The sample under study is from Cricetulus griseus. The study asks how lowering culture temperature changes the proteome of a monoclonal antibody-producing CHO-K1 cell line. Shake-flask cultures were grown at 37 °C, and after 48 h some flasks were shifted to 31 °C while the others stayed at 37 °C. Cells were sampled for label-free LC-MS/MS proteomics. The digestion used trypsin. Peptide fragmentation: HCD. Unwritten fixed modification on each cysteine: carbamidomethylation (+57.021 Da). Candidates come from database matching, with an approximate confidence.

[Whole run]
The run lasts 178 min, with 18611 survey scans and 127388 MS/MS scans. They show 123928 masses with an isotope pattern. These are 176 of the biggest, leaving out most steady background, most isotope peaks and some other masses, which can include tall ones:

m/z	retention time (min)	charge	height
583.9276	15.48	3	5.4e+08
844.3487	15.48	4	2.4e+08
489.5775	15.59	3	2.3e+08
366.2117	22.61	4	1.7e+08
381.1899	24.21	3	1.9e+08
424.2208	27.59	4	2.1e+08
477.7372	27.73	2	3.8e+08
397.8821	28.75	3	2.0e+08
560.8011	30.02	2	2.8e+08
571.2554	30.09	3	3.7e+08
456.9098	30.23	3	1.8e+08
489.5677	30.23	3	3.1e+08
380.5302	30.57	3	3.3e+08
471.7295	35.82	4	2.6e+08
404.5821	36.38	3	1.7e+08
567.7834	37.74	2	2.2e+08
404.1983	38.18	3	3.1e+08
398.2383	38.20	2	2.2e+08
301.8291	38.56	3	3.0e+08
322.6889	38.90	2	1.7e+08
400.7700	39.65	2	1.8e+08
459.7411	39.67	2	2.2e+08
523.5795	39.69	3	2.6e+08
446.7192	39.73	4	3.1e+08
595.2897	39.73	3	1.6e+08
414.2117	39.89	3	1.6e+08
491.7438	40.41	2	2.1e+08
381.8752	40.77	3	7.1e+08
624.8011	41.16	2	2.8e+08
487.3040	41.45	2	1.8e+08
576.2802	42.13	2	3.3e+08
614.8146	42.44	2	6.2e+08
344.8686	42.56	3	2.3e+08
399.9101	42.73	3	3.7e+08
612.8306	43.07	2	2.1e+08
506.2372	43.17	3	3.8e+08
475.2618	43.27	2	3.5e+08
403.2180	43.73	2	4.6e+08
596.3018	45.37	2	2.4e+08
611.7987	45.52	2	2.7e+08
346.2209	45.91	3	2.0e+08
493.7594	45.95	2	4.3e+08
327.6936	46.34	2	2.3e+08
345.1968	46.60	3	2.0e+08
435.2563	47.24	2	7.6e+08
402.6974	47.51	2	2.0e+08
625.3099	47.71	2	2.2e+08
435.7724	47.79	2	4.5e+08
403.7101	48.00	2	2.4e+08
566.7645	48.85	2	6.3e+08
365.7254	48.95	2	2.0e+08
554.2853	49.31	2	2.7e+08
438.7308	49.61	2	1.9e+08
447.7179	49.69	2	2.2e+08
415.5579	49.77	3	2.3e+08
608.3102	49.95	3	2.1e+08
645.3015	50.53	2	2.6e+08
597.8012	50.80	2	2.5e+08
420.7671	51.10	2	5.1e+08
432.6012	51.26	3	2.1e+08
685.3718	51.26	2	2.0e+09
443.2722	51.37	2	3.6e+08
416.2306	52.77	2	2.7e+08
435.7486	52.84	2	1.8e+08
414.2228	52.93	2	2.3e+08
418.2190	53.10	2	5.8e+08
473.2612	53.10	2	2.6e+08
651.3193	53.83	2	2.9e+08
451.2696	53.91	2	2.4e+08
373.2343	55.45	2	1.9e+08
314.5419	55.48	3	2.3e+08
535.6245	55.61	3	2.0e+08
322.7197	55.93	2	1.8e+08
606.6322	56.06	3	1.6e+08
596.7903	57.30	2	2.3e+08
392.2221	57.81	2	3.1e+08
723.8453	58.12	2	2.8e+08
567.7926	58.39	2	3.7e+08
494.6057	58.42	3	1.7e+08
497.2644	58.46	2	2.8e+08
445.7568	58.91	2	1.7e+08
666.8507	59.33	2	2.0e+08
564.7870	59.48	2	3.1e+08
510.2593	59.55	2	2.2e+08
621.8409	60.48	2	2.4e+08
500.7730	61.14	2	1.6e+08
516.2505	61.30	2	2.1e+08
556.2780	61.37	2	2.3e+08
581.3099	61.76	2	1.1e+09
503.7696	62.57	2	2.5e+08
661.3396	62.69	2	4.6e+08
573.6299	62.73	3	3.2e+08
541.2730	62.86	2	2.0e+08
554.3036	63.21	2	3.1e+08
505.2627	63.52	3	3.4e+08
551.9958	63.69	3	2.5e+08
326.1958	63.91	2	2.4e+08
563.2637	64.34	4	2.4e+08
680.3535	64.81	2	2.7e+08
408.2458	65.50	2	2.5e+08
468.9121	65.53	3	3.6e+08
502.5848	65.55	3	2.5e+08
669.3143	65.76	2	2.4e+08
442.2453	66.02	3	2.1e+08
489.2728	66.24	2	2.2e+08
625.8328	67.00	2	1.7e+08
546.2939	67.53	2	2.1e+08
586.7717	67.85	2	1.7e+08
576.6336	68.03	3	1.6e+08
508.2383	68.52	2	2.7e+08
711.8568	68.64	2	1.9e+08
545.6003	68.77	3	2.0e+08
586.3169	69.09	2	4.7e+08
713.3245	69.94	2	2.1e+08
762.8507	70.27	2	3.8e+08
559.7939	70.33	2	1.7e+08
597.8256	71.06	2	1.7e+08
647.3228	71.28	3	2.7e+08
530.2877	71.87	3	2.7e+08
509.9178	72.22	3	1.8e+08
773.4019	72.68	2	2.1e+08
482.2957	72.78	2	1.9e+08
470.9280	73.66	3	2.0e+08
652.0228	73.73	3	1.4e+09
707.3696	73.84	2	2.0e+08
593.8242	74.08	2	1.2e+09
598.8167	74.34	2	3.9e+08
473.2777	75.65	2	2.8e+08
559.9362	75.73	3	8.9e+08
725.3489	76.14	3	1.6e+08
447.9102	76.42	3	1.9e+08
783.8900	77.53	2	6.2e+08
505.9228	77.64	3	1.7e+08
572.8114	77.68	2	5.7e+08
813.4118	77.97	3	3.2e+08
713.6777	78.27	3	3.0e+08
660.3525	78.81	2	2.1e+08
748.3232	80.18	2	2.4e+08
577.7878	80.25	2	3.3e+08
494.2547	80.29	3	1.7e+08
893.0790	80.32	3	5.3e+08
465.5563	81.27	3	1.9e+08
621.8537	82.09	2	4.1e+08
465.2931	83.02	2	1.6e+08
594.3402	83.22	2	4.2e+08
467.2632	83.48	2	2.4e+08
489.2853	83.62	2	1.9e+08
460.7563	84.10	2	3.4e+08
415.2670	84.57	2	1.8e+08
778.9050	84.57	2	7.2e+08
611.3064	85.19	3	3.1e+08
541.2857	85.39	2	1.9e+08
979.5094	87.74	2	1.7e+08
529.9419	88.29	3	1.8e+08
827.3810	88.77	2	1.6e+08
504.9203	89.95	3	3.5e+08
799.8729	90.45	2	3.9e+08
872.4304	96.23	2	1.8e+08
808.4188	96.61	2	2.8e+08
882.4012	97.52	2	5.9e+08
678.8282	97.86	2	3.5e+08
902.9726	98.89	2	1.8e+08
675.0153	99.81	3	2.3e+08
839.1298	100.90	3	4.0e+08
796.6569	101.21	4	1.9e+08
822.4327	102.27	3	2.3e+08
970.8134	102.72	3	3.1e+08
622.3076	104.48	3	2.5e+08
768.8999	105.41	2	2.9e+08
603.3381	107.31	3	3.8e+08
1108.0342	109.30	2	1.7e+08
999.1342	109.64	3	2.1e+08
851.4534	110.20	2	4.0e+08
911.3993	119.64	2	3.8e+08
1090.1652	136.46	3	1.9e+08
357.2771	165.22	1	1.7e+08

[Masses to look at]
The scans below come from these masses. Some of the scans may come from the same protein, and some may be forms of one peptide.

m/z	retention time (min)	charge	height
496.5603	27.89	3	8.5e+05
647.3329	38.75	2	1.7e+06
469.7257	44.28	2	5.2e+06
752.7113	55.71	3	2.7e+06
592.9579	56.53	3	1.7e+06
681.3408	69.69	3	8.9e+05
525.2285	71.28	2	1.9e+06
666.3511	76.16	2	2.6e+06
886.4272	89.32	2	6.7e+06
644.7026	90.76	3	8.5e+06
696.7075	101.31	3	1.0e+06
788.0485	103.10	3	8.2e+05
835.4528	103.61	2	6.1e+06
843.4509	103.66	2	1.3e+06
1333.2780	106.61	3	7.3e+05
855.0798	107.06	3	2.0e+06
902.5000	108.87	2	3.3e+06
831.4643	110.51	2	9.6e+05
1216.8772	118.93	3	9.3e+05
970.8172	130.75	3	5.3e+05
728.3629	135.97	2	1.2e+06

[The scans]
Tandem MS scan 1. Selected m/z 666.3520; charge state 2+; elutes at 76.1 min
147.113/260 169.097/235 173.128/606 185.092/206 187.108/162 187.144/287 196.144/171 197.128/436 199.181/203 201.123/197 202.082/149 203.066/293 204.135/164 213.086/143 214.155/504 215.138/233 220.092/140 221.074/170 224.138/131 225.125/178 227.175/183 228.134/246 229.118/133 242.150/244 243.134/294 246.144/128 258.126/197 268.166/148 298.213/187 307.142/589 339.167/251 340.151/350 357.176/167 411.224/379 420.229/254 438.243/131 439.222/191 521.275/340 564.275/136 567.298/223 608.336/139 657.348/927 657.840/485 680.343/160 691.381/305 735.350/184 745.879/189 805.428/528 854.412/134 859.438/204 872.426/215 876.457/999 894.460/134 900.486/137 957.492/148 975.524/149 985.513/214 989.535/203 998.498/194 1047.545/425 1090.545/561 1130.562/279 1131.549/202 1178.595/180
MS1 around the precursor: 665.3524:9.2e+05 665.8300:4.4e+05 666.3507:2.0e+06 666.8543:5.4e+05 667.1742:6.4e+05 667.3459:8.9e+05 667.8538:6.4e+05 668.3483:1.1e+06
Peptide call: QLDVANGLTLCK (0.99)
Source protein: Cathepsin D (Ctsd, G3I4W7)
Matched peaks: y1 147.113 | internal LT-CO 187.144 | internal LT-H2O 197.128 | internal LD-CO 201.123 | a2 214.155 | internal LT 215.138 | b2-H2O 224.138 | b2-NH3 225.125 | internal LD 229.118 | b2 242.150 | y2 307.142 | b3-H2O 339.167 | b3-NH3 340.151 | b3 357.176 | y3 420.229 | b4-H2O 438.243 | b4-NH3 439.222 | y4 521.275 | p-H2O 2+ 657.348 | p-NH3 2+ 657.840 | b7-H2O 680.343 | y6 691.381 | y7 805.428 | y8-NH3 859.438 | y8 876.457 | b9-H2O 894.460 | y9 975.524 | y10 1090.545

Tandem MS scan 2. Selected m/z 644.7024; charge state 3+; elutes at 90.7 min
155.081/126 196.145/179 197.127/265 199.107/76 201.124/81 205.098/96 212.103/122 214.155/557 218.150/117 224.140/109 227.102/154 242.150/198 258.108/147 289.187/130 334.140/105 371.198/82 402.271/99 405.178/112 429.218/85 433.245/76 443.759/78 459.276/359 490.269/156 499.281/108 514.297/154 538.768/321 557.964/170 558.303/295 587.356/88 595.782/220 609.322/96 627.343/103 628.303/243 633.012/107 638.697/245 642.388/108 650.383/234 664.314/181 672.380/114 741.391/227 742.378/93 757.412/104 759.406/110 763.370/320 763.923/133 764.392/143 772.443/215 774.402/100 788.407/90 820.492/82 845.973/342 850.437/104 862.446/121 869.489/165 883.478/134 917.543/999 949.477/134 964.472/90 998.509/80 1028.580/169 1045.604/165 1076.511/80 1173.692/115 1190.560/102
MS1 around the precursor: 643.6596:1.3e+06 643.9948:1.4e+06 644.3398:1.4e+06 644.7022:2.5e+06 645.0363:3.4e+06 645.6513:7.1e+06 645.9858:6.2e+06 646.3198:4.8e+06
Peptide call: QIFGEAIKQPGITFIAAK (0.99)
Source protein: Cathepsin D (Ctsd, G3I4W7)
Matched peaks: internal PG 155.081 | y2-NH3 201.124 | internal FG 205.098 | a2 214.155 | y2 218.150 | b2-H2O 224.140 | b2 242.150 | internal GEA 258.108 | y3 289.187 | internal FGE 334.140 | y4 402.271 | internal FGEA 405.178 | b4-NH3 429.218 | internal TFIA 433.245 | y9 2+ 459.276 | b9-H2O 2+ 499.281 | y10-H2O 2+ 514.297 | y11 2+ 587.356 | b6-H2O 628.303 | p-H2O 3+ 638.697 | y6 650.383 | b7-H2O 741.391 | b7-NH3 742.378 | b14-NH3 2+ 757.412 | b7 759.406 | y15-NH3 2+ 763.923 | y15 2+ 772.443 | y8 820.492 | y16 2+ 845.973 | b8-H2O 869.489 | y9 917.543 | y10-NH3 1028.580 | y10 1045.604 | y11 1173.692
Probable second peptide in the scan: AFRVPTPNVSVVDLTCR [z=3] - b6 672.380 | y7 862.446 | b8 883.478 | y8 949.477

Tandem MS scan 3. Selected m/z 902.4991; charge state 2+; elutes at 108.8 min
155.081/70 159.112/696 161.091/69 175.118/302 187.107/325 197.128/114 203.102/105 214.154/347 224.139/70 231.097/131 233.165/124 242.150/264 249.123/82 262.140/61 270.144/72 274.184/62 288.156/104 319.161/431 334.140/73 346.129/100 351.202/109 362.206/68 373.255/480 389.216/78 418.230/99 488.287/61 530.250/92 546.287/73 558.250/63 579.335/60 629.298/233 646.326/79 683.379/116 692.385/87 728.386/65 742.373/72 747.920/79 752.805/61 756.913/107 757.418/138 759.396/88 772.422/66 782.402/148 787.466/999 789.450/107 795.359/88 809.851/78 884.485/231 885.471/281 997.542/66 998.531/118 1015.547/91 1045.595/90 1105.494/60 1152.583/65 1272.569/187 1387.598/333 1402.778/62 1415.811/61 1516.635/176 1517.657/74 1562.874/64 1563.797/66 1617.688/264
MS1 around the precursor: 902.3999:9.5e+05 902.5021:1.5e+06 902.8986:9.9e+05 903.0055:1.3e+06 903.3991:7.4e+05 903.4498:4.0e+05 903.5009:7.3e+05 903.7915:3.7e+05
Against scan 2, the neutral mass is about 128.10 Da lighter. The peaks in common include scan 2's b2 and b7. Shifted by that mass: that scan's y3 to 161.091 (y2 here), y8 to 692.385 (y7 here), y9 to 789.450 (y8 here), y11 to 1045.595 (y10 here).
Peptide call: QIFGEAIKQPGITFIAA (0.85)
Source protein: Cathepsin D (Ctsd, G3I4W7)
Matched peaks: y2 161.091 | a2 214.154 | b2-H2O 224.139 | b2 242.150 | internal FGE 334.140 | internal ITF 362.206 | b3 389.216 | b5-NH3 558.250 | b6-NH3 629.298 | b6 646.326 | b13-H2O 2+ 683.379 | y7 692.385 | b7-NH3 742.373 | b14-H2O 2+ 756.913 | b14-NH3 2+ 757.418 | b7 759.396 | y8 789.450 | b9-H2O 997.542 | b9-NH3 998.531 | b9 1015.547 | y10 1045.595 | b11-NH3 1152.583 | y14 1415.811 | y15 1562.874

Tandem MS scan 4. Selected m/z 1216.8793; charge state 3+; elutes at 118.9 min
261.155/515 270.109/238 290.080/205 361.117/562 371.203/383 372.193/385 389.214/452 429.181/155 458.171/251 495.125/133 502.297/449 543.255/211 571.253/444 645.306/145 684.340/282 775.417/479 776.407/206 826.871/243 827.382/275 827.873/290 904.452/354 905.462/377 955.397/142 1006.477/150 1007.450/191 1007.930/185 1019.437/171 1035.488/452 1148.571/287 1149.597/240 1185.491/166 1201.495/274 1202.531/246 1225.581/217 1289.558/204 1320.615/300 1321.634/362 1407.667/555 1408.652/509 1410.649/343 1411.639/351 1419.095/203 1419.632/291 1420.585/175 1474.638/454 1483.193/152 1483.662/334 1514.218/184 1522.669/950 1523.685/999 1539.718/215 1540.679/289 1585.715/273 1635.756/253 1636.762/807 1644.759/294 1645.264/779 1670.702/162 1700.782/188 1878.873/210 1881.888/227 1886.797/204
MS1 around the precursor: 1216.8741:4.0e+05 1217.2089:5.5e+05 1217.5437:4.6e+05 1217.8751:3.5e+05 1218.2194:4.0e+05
Peptide call: ACEPIIQNFCHDVADNQIDSGDLMECLIQNK selected as M+1 (0.50) or ACEPIIQNFCHDVADN[Deamidated]QIDSGDLMECLIQNK (0.15) or ACEPIIQN[Deamidated]FCHDVADNQIDSGDLMECLIQNK (0.10) or ACEPIIQNFCHDVADNQ[Deamidated]IDSGDLMECLIQNK (0.05)
Source protein: Golgi apparatus protein 1 (GLG1, Q9Z1E9)
Matched peaks (best match): y2 261.155 | b3 361.117 | y3-H2O 371.203 | y3-NH3 372.193 | y3 389.214 | b4 458.171 | y4 502.297 | a5 543.255 | b5 571.253 | b6 684.340 | y6 775.417 | y7 904.452 | y7 isotope 905.462 | y8 1035.488 | y9 1148.571 | y11 1320.615 | y12 1407.667 | y13 1522.669 | y13 isotope 1523.685 | y14 1635.756 | y14 isotope 1636.762

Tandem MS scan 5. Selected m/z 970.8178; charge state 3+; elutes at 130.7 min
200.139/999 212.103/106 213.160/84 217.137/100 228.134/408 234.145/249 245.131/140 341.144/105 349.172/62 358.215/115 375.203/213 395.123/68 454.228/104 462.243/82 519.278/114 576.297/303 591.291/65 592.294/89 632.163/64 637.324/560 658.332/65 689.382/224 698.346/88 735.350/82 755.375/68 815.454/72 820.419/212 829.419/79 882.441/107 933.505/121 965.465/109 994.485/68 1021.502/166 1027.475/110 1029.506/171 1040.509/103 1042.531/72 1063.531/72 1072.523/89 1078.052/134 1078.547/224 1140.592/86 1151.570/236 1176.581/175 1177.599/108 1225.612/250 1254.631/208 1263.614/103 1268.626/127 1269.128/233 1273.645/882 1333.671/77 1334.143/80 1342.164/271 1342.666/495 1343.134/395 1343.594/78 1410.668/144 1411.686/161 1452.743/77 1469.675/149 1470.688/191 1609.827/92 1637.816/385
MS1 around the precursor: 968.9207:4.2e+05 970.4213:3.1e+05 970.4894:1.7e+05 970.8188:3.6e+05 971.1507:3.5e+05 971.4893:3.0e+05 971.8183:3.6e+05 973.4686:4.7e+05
Peptide call: NIFSFFLNRDPTGQPGGELMLGGIDSK (0.99)
Source protein: Cathepsin D (Ctsd, G3I4W7)
Matched peaks: a2 200.139 | internal PGG 212.103 | internal LM-CO 217.137 | b2 228.134 | y2 234.145 | internal LM 245.131 | internal PGGE 341.144 | y3 349.172 | internal LML 358.215 | b3 375.203 | internal PGGEL 454.228 | y5 519.278 | y6 576.297 | b5-H2O 591.291 | y13 2+ 637.324 | y7 689.382 | b13 2+ 755.375 | y8 820.419 | y9 933.505 | y20 2+ 1021.502 | y21 2+ 1078.052 | y21 2+ isotope 1078.547 | y22 2+ 1151.570 | y12 1176.581 | b10 1254.631 | y24 2+ 1268.626 | y24 2+ isotope 1269.128 | y13 1273.645 | b11-H2O 1333.671 | y25 2+ 1342.164 | y25 2+ isotope 1342.666 | b12 1452.743 | b14 1637.816

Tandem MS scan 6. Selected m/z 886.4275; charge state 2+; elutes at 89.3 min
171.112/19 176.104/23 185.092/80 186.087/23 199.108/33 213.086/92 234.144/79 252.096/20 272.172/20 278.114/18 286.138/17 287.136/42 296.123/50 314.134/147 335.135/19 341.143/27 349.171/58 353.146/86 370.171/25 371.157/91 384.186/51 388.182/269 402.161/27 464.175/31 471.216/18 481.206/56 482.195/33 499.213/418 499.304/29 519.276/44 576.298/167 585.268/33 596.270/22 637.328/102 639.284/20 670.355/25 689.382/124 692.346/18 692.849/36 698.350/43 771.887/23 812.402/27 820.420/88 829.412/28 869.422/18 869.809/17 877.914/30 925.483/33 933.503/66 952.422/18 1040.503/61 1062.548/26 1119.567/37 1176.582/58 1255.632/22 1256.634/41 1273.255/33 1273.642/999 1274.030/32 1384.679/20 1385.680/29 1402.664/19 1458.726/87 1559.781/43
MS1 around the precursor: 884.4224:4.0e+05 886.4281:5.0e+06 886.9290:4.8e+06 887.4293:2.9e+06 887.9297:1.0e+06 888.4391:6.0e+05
Against scan 5, the neutral mass is about 1138.59 Da lighter. Recurring here: scan 5's y5, y6, y7, y8, y9, y12, y13 and y13 2+. Moved by the same mass: that scan's b14 to 499.213 (b5 here).
Peptide call: DPTGQPGGELMLGGIDSK (0.99)
Source protein: Cathepsin D (Ctsd, G3I4W7)
Matched peaks: internal LG 171.112 | a2 185.092 | internal GQ 186.087 | internal PT 199.108 | b2 213.086 | y2 234.144 | a3 286.138 | internal TGQ 287.136 | b3-H2O 296.123 | b3 314.134 | internal PGGE 341.143 | y3 349.171 | b4-H2O 353.146 | b4 371.157 | internal PTGQ 384.186 | a5 471.216 | b5-H2O 481.206 | b5 499.213 | y5 519.276 | y6 576.298 | internal PGGELM 585.268 | b6 596.270 | y13 2+ 637.328 | y7 689.382 | y14-H2O 2+ 692.346 | y14-NH3 2+ 692.849 | y8 820.420 | p-NH3 2+ 877.914 | y9 933.503 | y10 1062.548 | y11 1119.567 | y12 1176.582 | y13-H2O 1255.632 | y13 1273.642 | y14-NH3 1384.679 | y14-NH3 isotope 1385.680 | y15 1458.726 | y16 1559.781

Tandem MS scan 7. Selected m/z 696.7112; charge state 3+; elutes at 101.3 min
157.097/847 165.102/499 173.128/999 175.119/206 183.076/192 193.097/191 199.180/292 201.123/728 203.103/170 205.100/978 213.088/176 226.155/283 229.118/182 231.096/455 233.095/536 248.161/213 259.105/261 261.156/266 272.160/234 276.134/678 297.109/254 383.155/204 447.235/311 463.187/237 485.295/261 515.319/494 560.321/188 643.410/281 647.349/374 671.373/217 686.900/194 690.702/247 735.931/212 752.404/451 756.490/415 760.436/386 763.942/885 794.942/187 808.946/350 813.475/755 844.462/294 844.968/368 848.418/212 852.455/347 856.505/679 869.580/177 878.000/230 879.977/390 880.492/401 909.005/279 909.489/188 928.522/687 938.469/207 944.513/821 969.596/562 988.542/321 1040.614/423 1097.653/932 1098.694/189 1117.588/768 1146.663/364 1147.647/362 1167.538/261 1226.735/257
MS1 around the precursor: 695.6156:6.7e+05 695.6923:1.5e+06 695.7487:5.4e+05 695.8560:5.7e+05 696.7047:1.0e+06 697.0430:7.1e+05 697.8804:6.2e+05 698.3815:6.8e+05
Peptide call: TMTEVGGSVEDLILKGPITK (0.99)
Source protein: Cathepsin D (Ctsd, G3I4W7)
Matched peaks: a2 205.100 | b2 233.095 | y2 248.161 | b4 463.187 | y5 515.319 | y6 643.410 | p-H2O 3+ 690.702 | y7 756.490 | y15 2+ 763.942 | y16 2+ 813.475 | y8 869.580 | y17 2+ 878.000 | y18 2+ 928.522 | y11 1226.735

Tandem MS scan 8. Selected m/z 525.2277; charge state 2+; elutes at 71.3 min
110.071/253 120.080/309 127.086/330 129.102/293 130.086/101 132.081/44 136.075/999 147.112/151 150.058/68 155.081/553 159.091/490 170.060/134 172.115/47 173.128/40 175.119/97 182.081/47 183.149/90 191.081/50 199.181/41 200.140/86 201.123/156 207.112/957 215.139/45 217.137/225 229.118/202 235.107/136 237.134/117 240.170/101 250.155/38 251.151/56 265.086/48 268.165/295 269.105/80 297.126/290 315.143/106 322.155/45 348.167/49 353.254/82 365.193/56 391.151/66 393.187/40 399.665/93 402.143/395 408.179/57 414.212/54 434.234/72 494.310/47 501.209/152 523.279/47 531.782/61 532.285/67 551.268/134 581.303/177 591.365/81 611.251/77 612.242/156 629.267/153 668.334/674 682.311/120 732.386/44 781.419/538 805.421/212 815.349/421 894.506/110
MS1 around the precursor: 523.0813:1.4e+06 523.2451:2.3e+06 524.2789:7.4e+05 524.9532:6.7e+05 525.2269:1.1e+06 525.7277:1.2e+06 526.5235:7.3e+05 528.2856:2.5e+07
Peptide call: AYWQVHMD (0.98)
Source protein: Cathepsin D (Ctsd, G3I4W7)
Matched peaks: H immonium 110.071 | Y immonium 136.075 | W immonium 159.091 | a2 207.112 | b2 235.107 | y2 265.086 | y5 2+ 315.143 | internal QVH 365.193 | b6 2+ 393.187 | y6-NH3 2+ 399.665 | y3 402.143 | y6 2+ 408.179 | internal WQV 414.212 | y4 501.209 | internal WQVH 551.268 | y5-H2O 611.251 | y5-NH3 612.242 | y5 629.267 | y6 815.349

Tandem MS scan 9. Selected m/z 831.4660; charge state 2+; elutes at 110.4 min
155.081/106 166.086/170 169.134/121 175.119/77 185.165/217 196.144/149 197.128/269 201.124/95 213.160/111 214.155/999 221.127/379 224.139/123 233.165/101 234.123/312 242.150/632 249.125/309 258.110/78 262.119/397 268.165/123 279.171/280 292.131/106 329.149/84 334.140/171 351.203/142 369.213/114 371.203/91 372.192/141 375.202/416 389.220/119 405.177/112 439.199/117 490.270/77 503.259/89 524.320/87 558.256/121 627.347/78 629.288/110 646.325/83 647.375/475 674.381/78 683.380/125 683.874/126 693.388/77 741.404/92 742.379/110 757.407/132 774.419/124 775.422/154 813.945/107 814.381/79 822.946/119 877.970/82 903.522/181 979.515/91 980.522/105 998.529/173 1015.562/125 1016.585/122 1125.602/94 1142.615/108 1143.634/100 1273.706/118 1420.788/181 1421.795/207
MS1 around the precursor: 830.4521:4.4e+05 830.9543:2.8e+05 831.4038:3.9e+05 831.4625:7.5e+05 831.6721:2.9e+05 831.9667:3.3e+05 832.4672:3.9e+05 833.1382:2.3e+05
Against scan 3, the neutral mass is about 142.07 Da lighter. Shared peaks include scan 3's b2, b3, b6 and b9. Moved by the same mass: that scan's y8 to 647.375 (y6 here), y10 to 903.522 (y8 here), y15 to 1420.788 (y13 here).
Peptide call: QIFGEAIKQPGITFI (0.99)
Source protein: Cathepsin D (Ctsd, G3I4W7)
Matched peaks: internal PG 155.081 | a2 214.155 | internal TF-CO 221.127 | b2-H2O 224.139 | b2 242.150 | internal TF 249.125 | internal GEA 258.110 | internal PGI 268.165 | y2 279.171 | internal FGE 334.140 | internal PGIT 369.213 | b3-H2O 371.203 | b3-NH3 372.192 | b3 389.220 | internal FGEA 405.177 | b5-NH3 558.256 | b6-NH3 629.288 | b6 646.325 | y6 647.375 | b13-H2O 2+ 683.380 | b13-NH3 2+ 683.874 | b7-H2O 741.404 | b7-NH3 742.379 | b14-NH3 2+ 757.407 | y7 775.422 | p-NH3 2+ 822.946 | y8 903.522 | b9-NH3 998.529 | b9 1015.562 | y12 1273.706 | y13 1420.788 | y13 isotope 1421.795

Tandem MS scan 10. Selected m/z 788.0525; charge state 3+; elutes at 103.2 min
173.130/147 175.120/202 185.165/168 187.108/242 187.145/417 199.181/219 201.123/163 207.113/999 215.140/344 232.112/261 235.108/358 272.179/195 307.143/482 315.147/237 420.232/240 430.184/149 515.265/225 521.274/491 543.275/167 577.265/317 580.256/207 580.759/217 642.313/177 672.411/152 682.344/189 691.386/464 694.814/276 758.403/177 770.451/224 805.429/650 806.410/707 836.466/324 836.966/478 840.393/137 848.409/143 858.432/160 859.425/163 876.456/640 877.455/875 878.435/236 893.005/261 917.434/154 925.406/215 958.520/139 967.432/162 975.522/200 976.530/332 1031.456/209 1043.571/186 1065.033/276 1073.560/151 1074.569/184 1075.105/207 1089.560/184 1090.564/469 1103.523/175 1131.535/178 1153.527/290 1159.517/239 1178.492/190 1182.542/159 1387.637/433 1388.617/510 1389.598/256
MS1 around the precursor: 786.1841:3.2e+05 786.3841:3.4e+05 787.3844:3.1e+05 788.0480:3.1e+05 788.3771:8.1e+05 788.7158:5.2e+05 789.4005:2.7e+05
Compared with scan 1, the neutral mass is about 1030.45 Da heavier. Recurring here: scan 1's y2, y3, y4, y6, y7, y8, y9 and y10. Moved by the same mass: scan 1's b3 to 1387.637 (b11 here).
Peptide call: AYWQVHMDQLDVANGLTLCK (0.90)
Source protein: Cathepsin D (Ctsd, G3I4W7)
Matched peaks: a2 207.113 | b2 235.108 | y2 307.143 | y3 420.232 | y4 521.274 | b9 2+ 580.256 | b9 2+ isotope 580.759 | y6 691.386 | y7 805.429 | y8-NH3 859.425 | y8 876.456 | y9-NH3 958.520 | y9 975.522 | b8 1031.456 | y10 1090.564 | b9 1159.517 | b11 1387.637

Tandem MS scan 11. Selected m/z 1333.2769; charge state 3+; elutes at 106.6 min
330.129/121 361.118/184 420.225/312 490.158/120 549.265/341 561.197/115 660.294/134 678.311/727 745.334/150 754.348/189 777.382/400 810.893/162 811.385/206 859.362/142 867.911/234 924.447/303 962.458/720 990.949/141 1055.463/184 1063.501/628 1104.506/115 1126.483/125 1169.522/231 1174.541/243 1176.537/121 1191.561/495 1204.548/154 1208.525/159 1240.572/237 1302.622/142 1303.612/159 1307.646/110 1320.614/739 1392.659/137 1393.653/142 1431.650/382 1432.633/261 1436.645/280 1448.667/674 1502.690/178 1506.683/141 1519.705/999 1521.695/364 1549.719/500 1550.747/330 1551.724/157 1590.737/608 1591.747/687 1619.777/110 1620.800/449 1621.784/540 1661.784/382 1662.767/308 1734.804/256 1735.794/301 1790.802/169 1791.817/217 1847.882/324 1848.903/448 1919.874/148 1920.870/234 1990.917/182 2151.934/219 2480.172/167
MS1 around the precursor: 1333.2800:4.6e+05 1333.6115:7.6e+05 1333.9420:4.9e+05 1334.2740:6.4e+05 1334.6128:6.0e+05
Peptide call: LDPQLQLHCSDEIANLCAEEAAAQEQTGQVEECLK (0.99)
Source protein: Golgi apparatus protein 1 (GLG1, Q9Z1E9)
Matched peaks: internal AEE 330.129 | internal CAE 361.118 | y3 420.225 | internal CAEE 490.158 | y4 549.265 | y5-H2O 660.294 | y5 678.311 | y6 777.382 | b14 2+ 810.893 | b15 2+ 867.911 | b16 2+ 924.447 | y8 962.458 | y9 1063.501 | b19 2+ 1104.506 | y10-NH3 1174.541 | y10 1191.561 | b21 2+ 1204.548 | y11-H2O 1302.622 | y11 1320.614 | y12-NH3 1431.650 | b12 1436.645 | y12 1448.667 | y13-NH3 1502.690 | y13 1519.705 | b13 1549.719 | y14 1590.737 | y14 isotope 1591.747 | b14 1620.800 | y15 1661.784 | b15 1734.804 | b15 isotope 1735.794 | y16 1790.802 | y16 isotope 1791.817 | b16 1847.882 | y17 1919.874 | y17 isotope 1920.870 | y18 1990.917

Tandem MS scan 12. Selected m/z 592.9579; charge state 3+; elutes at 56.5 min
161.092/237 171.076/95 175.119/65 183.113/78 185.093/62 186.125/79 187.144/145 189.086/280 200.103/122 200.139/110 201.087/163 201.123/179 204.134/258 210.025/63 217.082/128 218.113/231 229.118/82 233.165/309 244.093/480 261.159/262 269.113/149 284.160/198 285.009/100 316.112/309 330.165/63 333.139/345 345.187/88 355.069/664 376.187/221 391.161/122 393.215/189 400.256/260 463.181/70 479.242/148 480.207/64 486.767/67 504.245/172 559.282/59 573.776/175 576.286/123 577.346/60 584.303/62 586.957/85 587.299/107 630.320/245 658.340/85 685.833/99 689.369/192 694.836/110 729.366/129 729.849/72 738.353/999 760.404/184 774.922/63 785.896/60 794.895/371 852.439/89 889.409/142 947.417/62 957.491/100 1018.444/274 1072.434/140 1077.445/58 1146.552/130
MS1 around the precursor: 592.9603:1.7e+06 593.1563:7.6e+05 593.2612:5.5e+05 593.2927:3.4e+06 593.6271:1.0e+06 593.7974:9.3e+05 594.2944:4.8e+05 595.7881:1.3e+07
Peptide call: STISEIKECAEEPVGK (0.99)
Source protein: Golgi apparatus protein 1 (GLG1, Q9Z1E9)
Matched peaks: a2 161.092 | b2-H2O 171.076 | y2-H2O 186.125 | b2 189.086 | y2 204.134 | b3-H2O 284.160 | internal ISE 330.165 | y4 400.256 | y10 2+ 573.776 | p-H2O 3+ 586.957 | y11 2+ 630.320 | y6 658.340 | y12-H2O 2+ 685.833 | y12 2+ 694.836 | y7 729.366 | y13-NH3 2+ 729.849 | y13 2+ 738.353 | y14-H2O 2+ 785.896 | y14 2+ 794.895 | y8 889.409 | y9 1018.444 | y10 1146.552

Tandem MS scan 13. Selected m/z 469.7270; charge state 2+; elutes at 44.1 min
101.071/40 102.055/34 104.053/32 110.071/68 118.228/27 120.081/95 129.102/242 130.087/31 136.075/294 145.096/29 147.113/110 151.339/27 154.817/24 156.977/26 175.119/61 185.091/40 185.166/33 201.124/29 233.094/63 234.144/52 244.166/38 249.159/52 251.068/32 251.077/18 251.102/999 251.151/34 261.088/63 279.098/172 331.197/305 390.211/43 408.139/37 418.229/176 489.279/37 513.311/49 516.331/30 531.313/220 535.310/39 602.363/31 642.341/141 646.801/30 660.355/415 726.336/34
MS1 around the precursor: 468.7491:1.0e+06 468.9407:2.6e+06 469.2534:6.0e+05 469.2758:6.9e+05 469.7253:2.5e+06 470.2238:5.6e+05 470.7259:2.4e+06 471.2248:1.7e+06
Peptide call: DYELSPSK (0.99)
Source protein: Cathepsin D (Ctsd, G3I4W7)
Matched peaks: E immonium 102.055 | y1-H2O 129.102 | y1-NH3 130.087 | Y immonium 136.075 | y1 147.113 | internal SP 185.091 | internal LS 201.124 | y2 234.144 | a2 251.102 | b2-H2O 261.088 | b2 279.098 | y3 331.197 | b3 408.139 | y4 418.229 | y5 531.313 | y6-H2O 642.341 | y6 660.355

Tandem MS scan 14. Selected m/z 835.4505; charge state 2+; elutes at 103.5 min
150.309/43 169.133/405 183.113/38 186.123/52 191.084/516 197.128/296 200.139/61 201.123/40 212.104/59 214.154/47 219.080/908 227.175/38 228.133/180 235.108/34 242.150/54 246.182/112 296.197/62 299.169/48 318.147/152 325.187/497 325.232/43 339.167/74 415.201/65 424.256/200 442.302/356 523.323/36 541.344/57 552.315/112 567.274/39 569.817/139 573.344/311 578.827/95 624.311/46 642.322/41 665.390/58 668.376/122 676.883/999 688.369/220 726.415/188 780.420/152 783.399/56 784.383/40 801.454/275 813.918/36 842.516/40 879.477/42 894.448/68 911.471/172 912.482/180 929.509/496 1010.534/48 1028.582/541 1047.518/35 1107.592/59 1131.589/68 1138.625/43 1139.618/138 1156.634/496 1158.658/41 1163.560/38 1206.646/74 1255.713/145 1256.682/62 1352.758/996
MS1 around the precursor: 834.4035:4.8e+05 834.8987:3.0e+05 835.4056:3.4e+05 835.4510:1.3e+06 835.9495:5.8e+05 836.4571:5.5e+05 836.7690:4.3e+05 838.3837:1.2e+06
Peptide call: SMVPVQVQLDMPVVK (0.99)
Source protein: Regulator of chromosome condensation (Rcc1, A0A9J7JUE9)
Matched peaks: internal VP-CO 169.133 | a2 191.084 | internal VP 197.128 | internal VQ-CO 200.139 | internal QL-CO 214.154 | b2 219.080 | internal VQ 228.133 | internal QL 242.150 | y2 246.182 | internal VPV 296.197 | b3 318.147 | internal PVQ 325.187 | b4 415.201 | internal VPVQ 424.256 | y4 442.302 | internal PVQVQ 552.315 | y10-H2O 2+ 569.817 | y5 573.344 | y10 2+ 578.827 | b6-H2O 624.311 | b6 642.322 | y12-NH3 2+ 668.376 | y12 2+ 676.883 | y6 688.369 | y13 2+ 726.415 | y7 801.454 | y8-NH3 912.482 | y8 929.509 | y9 1028.582 | y10-H2O 1138.625 | y10-NH3 1139.618 | y10 1156.634 | y11 1255.713 | y12 1352.758

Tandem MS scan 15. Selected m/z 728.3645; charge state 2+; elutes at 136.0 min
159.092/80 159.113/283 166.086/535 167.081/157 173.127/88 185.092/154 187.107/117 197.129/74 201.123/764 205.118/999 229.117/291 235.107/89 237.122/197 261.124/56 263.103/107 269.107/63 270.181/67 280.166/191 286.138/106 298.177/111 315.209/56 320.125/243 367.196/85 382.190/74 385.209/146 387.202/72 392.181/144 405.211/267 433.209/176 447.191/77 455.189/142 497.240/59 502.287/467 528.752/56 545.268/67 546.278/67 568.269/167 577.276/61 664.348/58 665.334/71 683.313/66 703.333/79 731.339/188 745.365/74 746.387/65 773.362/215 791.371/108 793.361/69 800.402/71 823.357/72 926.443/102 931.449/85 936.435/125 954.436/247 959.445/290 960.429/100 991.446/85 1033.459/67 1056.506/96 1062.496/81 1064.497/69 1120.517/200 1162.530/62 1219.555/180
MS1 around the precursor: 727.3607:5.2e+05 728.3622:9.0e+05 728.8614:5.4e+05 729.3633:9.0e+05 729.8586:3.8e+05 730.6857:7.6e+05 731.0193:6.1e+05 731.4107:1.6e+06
Peptide call: FDGILGMGYPSISV (0.85)
Source protein: Cathepsin D (Ctsd, G3I4W7)
Matched peaks: y2-H2O 187.107 | y2 205.118 | a2 235.107 | b2 263.103 | internal PSI-H2O 280.166 | internal DGI 286.138 | internal PSI 298.177 | b3 320.125 | internal PSIS 385.209 | a4 405.211 | b4 433.209 | y5 502.287 | b8-H2O 773.362 | b8 791.371 | a9 926.443 | b9-H2O 936.435 | b9 954.436 | b11-H2O 1120.517

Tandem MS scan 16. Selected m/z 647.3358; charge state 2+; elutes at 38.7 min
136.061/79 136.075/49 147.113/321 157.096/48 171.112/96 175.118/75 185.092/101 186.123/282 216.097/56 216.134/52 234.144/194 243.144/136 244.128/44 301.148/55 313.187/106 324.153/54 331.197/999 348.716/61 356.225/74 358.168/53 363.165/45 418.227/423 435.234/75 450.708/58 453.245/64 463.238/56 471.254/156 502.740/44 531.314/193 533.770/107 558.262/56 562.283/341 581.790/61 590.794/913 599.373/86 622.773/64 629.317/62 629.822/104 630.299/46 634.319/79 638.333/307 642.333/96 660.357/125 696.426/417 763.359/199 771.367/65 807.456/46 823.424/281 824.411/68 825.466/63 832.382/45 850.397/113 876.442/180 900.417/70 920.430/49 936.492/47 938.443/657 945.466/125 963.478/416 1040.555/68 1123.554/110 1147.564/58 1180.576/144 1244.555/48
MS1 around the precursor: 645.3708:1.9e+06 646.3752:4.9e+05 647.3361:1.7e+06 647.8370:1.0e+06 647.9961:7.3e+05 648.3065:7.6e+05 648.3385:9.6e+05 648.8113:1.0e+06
Compared with scan 13, this peptide measures about 355.22 Da heavier. Shared peaks include that scan's y1, y2, y3, y4, y5 and y6. Shifted by that mass: that scan's b2 to 634.319 (b6 here), b3 to 763.359 (b7 here).
Peptide call: LGGKDYELSPSK (0.99)
Source protein: Cathepsin D (Ctsd, G3I4W7)
Matched peaks: Y immonium 136.075 | y1 147.113 | internal SP-CO 157.096 | b2 171.112 | internal SP 185.092 | internal GK 186.123 | y2-H2O 216.134 | y2 234.144 | internal GGK 243.144 | internal KD 244.128 | internal GKD 301.148 | y3-H2O 313.187 | y3 331.197 | b4 356.225 | internal GGKD 358.168 | y4 418.227 | b5-H2O 453.245 | b5 471.254 | y5 531.314 | y9 2+ 533.770 | y10 2+ 562.283 | y11-H2O 2+ 581.790 | y11 2+ 590.794 | b6 634.319 | p-H2O 2+ 638.333 | y6 660.357 | b7 763.359 | y7 823.424 | b8 876.442 | y8-H2O 920.430 | y8 938.443 | b9-H2O 945.466 | b9 963.478 | y10 1123.554 | b11 1147.564 | y11 1180.576
Probable second peptide in the scan: RKNQDEESQEPPELLK [z=3] - y5 599.373 | b5 642.333 | y6 696.426 | b6 771.367 | y7 825.466 | b7 900.417 | y9 1040.555 | b10 1244.555

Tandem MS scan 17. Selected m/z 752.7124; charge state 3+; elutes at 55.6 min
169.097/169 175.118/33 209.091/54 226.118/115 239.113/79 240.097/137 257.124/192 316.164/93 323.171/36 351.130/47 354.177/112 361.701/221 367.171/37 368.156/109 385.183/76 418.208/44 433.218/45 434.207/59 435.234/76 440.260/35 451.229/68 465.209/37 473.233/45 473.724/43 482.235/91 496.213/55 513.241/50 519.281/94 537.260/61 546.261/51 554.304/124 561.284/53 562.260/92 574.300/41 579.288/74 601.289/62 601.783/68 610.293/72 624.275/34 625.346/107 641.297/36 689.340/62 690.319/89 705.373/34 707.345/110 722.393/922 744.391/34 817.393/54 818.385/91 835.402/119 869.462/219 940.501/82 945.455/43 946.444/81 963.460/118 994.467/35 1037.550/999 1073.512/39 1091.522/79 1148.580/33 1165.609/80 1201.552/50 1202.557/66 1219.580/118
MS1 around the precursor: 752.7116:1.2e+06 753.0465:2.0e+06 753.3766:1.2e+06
Peptide call: QPPQQQQQQQPAFPAGGPPAR (0.99)
Source protein: Golgi apparatus protein 1 (GLG1, Q9Z1E9)
Matched peaks: internal PA 169.097 | y1 175.118 | b2-NH3 209.091 | b2 226.118 | internal QQ 257.124 | internal PAF 316.164 | b3 323.171 | internal PQQ 354.177 | y8 2+ 361.701 | internal QQQ 385.183 | b4-H2O 433.218 | b4-NH3 434.207 | y9 2+ 435.234 | y4 440.260 | b4 451.229 | internal PQQQ 482.235 | internal QQQQ 513.241 | y11 2+ 519.281 | y6 554.304 | b5-NH3 562.260 | b5 579.288 | internal PQQQQ 610.293 | y7 625.346 | b6-H2O 689.340 | b6-NH3 690.319 | y8-NH3 705.373 | b6 707.345 | y8 722.393 | b7-H2O 817.393 | b7-NH3 818.385 | b7 835.402 | y9 869.462 | y10 940.501 | b8-H2O 945.455 | b8-NH3 946.444 | b8 963.460 | y11 1037.550 | b9-H2O 1073.512 | b9 1091.522 | y12-NH3 1148.580 | y12 1165.609 | b10-NH3 1202.557 | b10 1219.580

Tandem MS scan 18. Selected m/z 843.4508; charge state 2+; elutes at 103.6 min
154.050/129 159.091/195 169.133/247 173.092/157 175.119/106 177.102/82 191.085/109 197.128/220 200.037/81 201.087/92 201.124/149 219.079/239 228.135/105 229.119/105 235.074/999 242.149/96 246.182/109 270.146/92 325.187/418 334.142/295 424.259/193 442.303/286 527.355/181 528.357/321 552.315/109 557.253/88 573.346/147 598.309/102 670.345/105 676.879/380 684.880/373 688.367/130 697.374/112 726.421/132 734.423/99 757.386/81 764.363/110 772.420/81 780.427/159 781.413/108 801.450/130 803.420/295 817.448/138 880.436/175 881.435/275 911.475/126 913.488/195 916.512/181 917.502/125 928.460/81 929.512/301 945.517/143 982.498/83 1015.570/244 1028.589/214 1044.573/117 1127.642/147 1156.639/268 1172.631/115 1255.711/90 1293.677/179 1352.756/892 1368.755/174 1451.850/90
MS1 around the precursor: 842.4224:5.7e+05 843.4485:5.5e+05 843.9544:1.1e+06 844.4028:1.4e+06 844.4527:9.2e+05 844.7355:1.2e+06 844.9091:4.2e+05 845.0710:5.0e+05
Against scan 14, the neutral mass is about 16.00 Da heavier. The peaks in common include that scan's y7, y8, y9, y10, y11, y12, y12 2+ and y13 2+. Moved by the same mass: scan 14's b2 to 235.074, b3 to 334.142.
Peptide call: SM[Oxidation]VPVQVQLDMPVVK (0.99)
Source protein: Regulator of chromosome condensation (Rcc1, A0A9J7JUE9)
Matched peaks: b2 235.074 | y2 246.182 | b3-CH4SO 270.146 | internal PVQ 325.187 | b3 334.142 | internal VPVQ 424.259 | y4 442.303 | internal PVQVQ 552.315 | y5 573.346 | y12 2+ 676.879 | y6 688.367 | y13 2+ 726.421 | b7 757.386 | y7 801.450 | y8 929.512 | y9 1028.589 | y10 1156.639 | y11 1255.711 | y12 1352.756 | y13 1451.850

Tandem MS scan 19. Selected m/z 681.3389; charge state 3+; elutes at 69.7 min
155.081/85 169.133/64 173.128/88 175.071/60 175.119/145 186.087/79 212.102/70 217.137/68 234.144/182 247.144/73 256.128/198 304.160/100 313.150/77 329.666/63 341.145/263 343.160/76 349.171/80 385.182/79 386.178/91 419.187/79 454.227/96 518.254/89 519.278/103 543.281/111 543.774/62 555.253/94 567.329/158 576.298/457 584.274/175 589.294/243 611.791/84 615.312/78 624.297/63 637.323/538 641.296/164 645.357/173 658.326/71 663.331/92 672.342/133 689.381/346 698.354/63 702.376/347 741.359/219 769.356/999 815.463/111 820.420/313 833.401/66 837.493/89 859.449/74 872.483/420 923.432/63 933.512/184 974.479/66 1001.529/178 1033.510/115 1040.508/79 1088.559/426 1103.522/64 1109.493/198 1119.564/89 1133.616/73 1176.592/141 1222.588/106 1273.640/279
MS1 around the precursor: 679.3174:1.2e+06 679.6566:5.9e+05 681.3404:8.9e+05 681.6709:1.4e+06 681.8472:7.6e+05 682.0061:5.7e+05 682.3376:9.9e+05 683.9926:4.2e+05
Compared with scan 6, this peptide measures about 270.15 Da heavier. Recurring here: that scan's y6, y7, y8, y9, y11, y12, y13 and y13 2+. Moved by the same mass: that scan's b4 to 641.296 (b6 here), b5 to 769.356 (b7 here).
Peptide call: NRDPTGQPGGELMLGGIDSK (0.99)
Source protein: Cathepsin D (Ctsd, G3I4W7)
Matched peaks: internal PG 155.081 | internal GQ 186.087 | internal PGG 212.102 | y2 234.144 | internal PTG 256.128 | internal PGGE 341.145 | internal GGID 343.160 | y3 349.171 | b7 2+ 385.182 | b3 386.178 | internal PGGEL 454.227 | y5 519.278 | b11 2+ 555.253 | y6 576.298 | b5 584.274 | b12 2+ 611.791 | y13 2+ 637.323 | b6 641.296 | y7 689.381 | a7 741.359 | b7 769.356 | y8 820.420 | b9 923.432 | y9 933.512 | b11 1109.493 | y11 1119.564 | y12 1176.592 | b12 1222.588 | y13 1273.640

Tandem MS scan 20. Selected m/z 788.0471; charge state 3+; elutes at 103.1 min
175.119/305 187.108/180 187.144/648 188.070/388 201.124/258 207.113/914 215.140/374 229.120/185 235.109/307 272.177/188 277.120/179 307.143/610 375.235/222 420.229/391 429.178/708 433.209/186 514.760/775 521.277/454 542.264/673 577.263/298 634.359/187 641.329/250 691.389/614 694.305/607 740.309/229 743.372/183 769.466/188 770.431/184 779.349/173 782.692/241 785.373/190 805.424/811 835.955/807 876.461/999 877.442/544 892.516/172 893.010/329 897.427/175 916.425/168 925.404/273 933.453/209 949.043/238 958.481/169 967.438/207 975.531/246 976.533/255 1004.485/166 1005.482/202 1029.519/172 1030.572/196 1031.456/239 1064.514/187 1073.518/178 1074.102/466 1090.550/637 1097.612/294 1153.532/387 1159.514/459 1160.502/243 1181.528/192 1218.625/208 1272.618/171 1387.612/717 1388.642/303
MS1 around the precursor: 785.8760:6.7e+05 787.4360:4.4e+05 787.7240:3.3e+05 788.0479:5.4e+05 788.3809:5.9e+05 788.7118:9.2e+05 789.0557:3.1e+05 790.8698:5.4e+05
Same precursor as scan 10 and at about the same time. Shared peaks include scan 10's y2, y3, y4, y6, y7, y8, y9 and y10.
Peptide call: AYWQVHMDQLDVANGLTLCK (0.99)
Source protein: Cathepsin D (Ctsd, G3I4W7)
Matched peaks: internal LT-CO 187.144 | internal LD-CO 201.124 | a2 207.113 | internal LT 215.140 | internal LD 229.120 | b2 235.109 | y2 307.143 | y3 420.229 | y4 521.277 | y5 634.359 | y6 691.389 | b11 2+ 694.305 | b13 2+ 779.349 | b6 785.373 | y7 805.424 | y8 876.461 | b7 916.425 | y9 975.531 | y9 isotope 976.533 | b8 1031.456 | y18 2+ 1064.514 | y10-NH3 1073.518 | y10 1090.550 | b9 1159.514 | b11 1387.612

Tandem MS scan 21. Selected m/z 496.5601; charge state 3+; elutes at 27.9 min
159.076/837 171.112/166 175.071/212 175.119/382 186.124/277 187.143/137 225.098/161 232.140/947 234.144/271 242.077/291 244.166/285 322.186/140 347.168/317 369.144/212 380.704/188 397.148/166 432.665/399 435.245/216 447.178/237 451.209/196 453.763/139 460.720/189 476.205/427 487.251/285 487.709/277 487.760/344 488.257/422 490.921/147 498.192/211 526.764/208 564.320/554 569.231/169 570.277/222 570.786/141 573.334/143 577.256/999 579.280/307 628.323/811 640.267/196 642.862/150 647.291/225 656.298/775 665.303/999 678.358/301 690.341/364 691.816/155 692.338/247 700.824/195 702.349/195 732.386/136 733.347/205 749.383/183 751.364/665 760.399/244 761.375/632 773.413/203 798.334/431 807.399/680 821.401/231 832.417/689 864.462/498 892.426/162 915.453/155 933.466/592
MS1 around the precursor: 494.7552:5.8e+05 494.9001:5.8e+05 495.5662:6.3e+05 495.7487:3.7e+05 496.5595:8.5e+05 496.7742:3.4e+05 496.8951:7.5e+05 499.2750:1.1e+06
Peptide call: SAGDSHTAALTEDGR (0.99)
Source protein: Regulator of chromosome condensation (Rcc1, A0A9J7JUE9)
Matched peaks: b2 159.076 | y1 175.119 | internal SH 225.098 | y2 232.140 | y3 347.168 | internal GDSH 397.148 | y4 476.205 | y10-H2O 2+ 526.764 | y11-H2O 2+ 570.277 | y5 577.256 | y11 2+ 579.280 | y13-H2O 2+ 656.298 | y13 2+ 665.303 | y6 690.341 | y14-H2O 2+ 691.816 | y14 2+ 700.824 | y7 761.375 | b9 798.334 | y8 832.417 | y9-H2O 915.453 | y9 933.466

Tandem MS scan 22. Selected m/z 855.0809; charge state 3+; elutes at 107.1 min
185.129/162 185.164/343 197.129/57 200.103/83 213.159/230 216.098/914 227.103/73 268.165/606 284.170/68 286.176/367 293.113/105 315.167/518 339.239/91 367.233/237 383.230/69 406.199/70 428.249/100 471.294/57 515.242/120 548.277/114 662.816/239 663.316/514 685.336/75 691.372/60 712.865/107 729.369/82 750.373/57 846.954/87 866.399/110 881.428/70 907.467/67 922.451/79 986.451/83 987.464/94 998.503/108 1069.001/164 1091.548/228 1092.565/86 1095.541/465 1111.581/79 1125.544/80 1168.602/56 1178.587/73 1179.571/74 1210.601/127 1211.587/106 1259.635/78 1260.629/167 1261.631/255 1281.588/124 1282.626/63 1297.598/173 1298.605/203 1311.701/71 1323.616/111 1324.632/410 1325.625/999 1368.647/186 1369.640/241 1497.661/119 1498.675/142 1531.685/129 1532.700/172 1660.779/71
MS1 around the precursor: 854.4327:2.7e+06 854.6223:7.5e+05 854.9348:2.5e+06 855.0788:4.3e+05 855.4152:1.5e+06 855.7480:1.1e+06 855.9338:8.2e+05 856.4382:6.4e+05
Peptide call: TNVLYELAQYASDPSEQEQLHK (0.90)
Source protein: NADPH--cytochrome P450 reductase (POR, A0A8C2ML29)
Matched peaks: b2 216.098 | y2 284.170 | b3 315.167 | internal LYE 406.199 | b4 428.249 | y9 2+ 548.277 | y16 2+ 922.451 | y8 998.503 | y9 1095.541 | b10-NH3 1178.587 | y11 1297.598 | y11 isotope 1298.605 | y12 1368.647 | y12 isotope 1369.640 | y13 1531.685 | y13 isotope 1532.700

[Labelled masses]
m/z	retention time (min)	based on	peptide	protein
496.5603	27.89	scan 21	SAGDSHTAALTEDGR	Rcc1
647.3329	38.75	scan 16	LGGKDYELSPSK	Ctsd
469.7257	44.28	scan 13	DYELSPSK	Ctsd
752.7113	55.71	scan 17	QPPQQQQQQQPAFPAGGPPAR	GLG1
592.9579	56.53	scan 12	STISEIKECAEEPVGK	GLG1
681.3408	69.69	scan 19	NRDPTGQPGGELMLGGIDSK	Ctsd
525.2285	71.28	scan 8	AYWQVHMD	Ctsd
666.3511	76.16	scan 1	QLDVANGLTLCK	Ctsd
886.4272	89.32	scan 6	DPTGQPGGELMLGGIDSK	Ctsd
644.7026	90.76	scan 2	QIFGEAIKQPGITFIAAK	Ctsd
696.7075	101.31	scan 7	TMTEVGGSVEDLILKGPITK	Ctsd
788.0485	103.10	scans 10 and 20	AYWQVHMDQLDVANGLTLCK	Ctsd
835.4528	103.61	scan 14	SMVPVQVQLDMPVVK	Rcc1
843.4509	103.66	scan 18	SM[Oxidation]VPVQVQLDMPVVK	Rcc1
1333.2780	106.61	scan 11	LDPQLQLHCSDEIANLCAEEAAAQEQTGQVEECLK	GLG1
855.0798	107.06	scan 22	TNVLYELAQYASDPSEQEQLHK	POR
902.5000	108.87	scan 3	QIFGEAIKQPGITFIAA	Ctsd
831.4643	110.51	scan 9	QIFGEAIKQPGITFI	Ctsd
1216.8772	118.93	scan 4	ACEPIIQNFCHDVADNQIDSGDLMECLIQNK selected as M+1 (modification uncertain)	GLG1
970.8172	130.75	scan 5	NIFSFFLNRDPTGQPGGELMLGGIDSK	Ctsd
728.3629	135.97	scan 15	FDGILGMGYPSISV	Ctsd

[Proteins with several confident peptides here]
- Scans 1, 2, 3, 5, 6, 7, 8, 9, 10, 13, 15, 16, 19 and 20: 13 peptides of Cathepsin D (Ctsd, G3I4W7). These scans cover residues 35-54, 173-204, 223-249, 264-283 and 338-349 of its 408 residues.
- Scans 4, 11, 12 and 17: 4 peptides of Golgi apparatus protein 1 (GLG1, Q9Z1E9). These scans cover residues 58-78, 163-178, 676-706 and 982-1016 of its 1160 residues.
- Scans 14, 18 and 21: 2 peptides of Regulator of chromosome condensation (Rcc1, A0A9J7JUE9). These scans cover residues 171-185 and 208-222 of its 467 residues.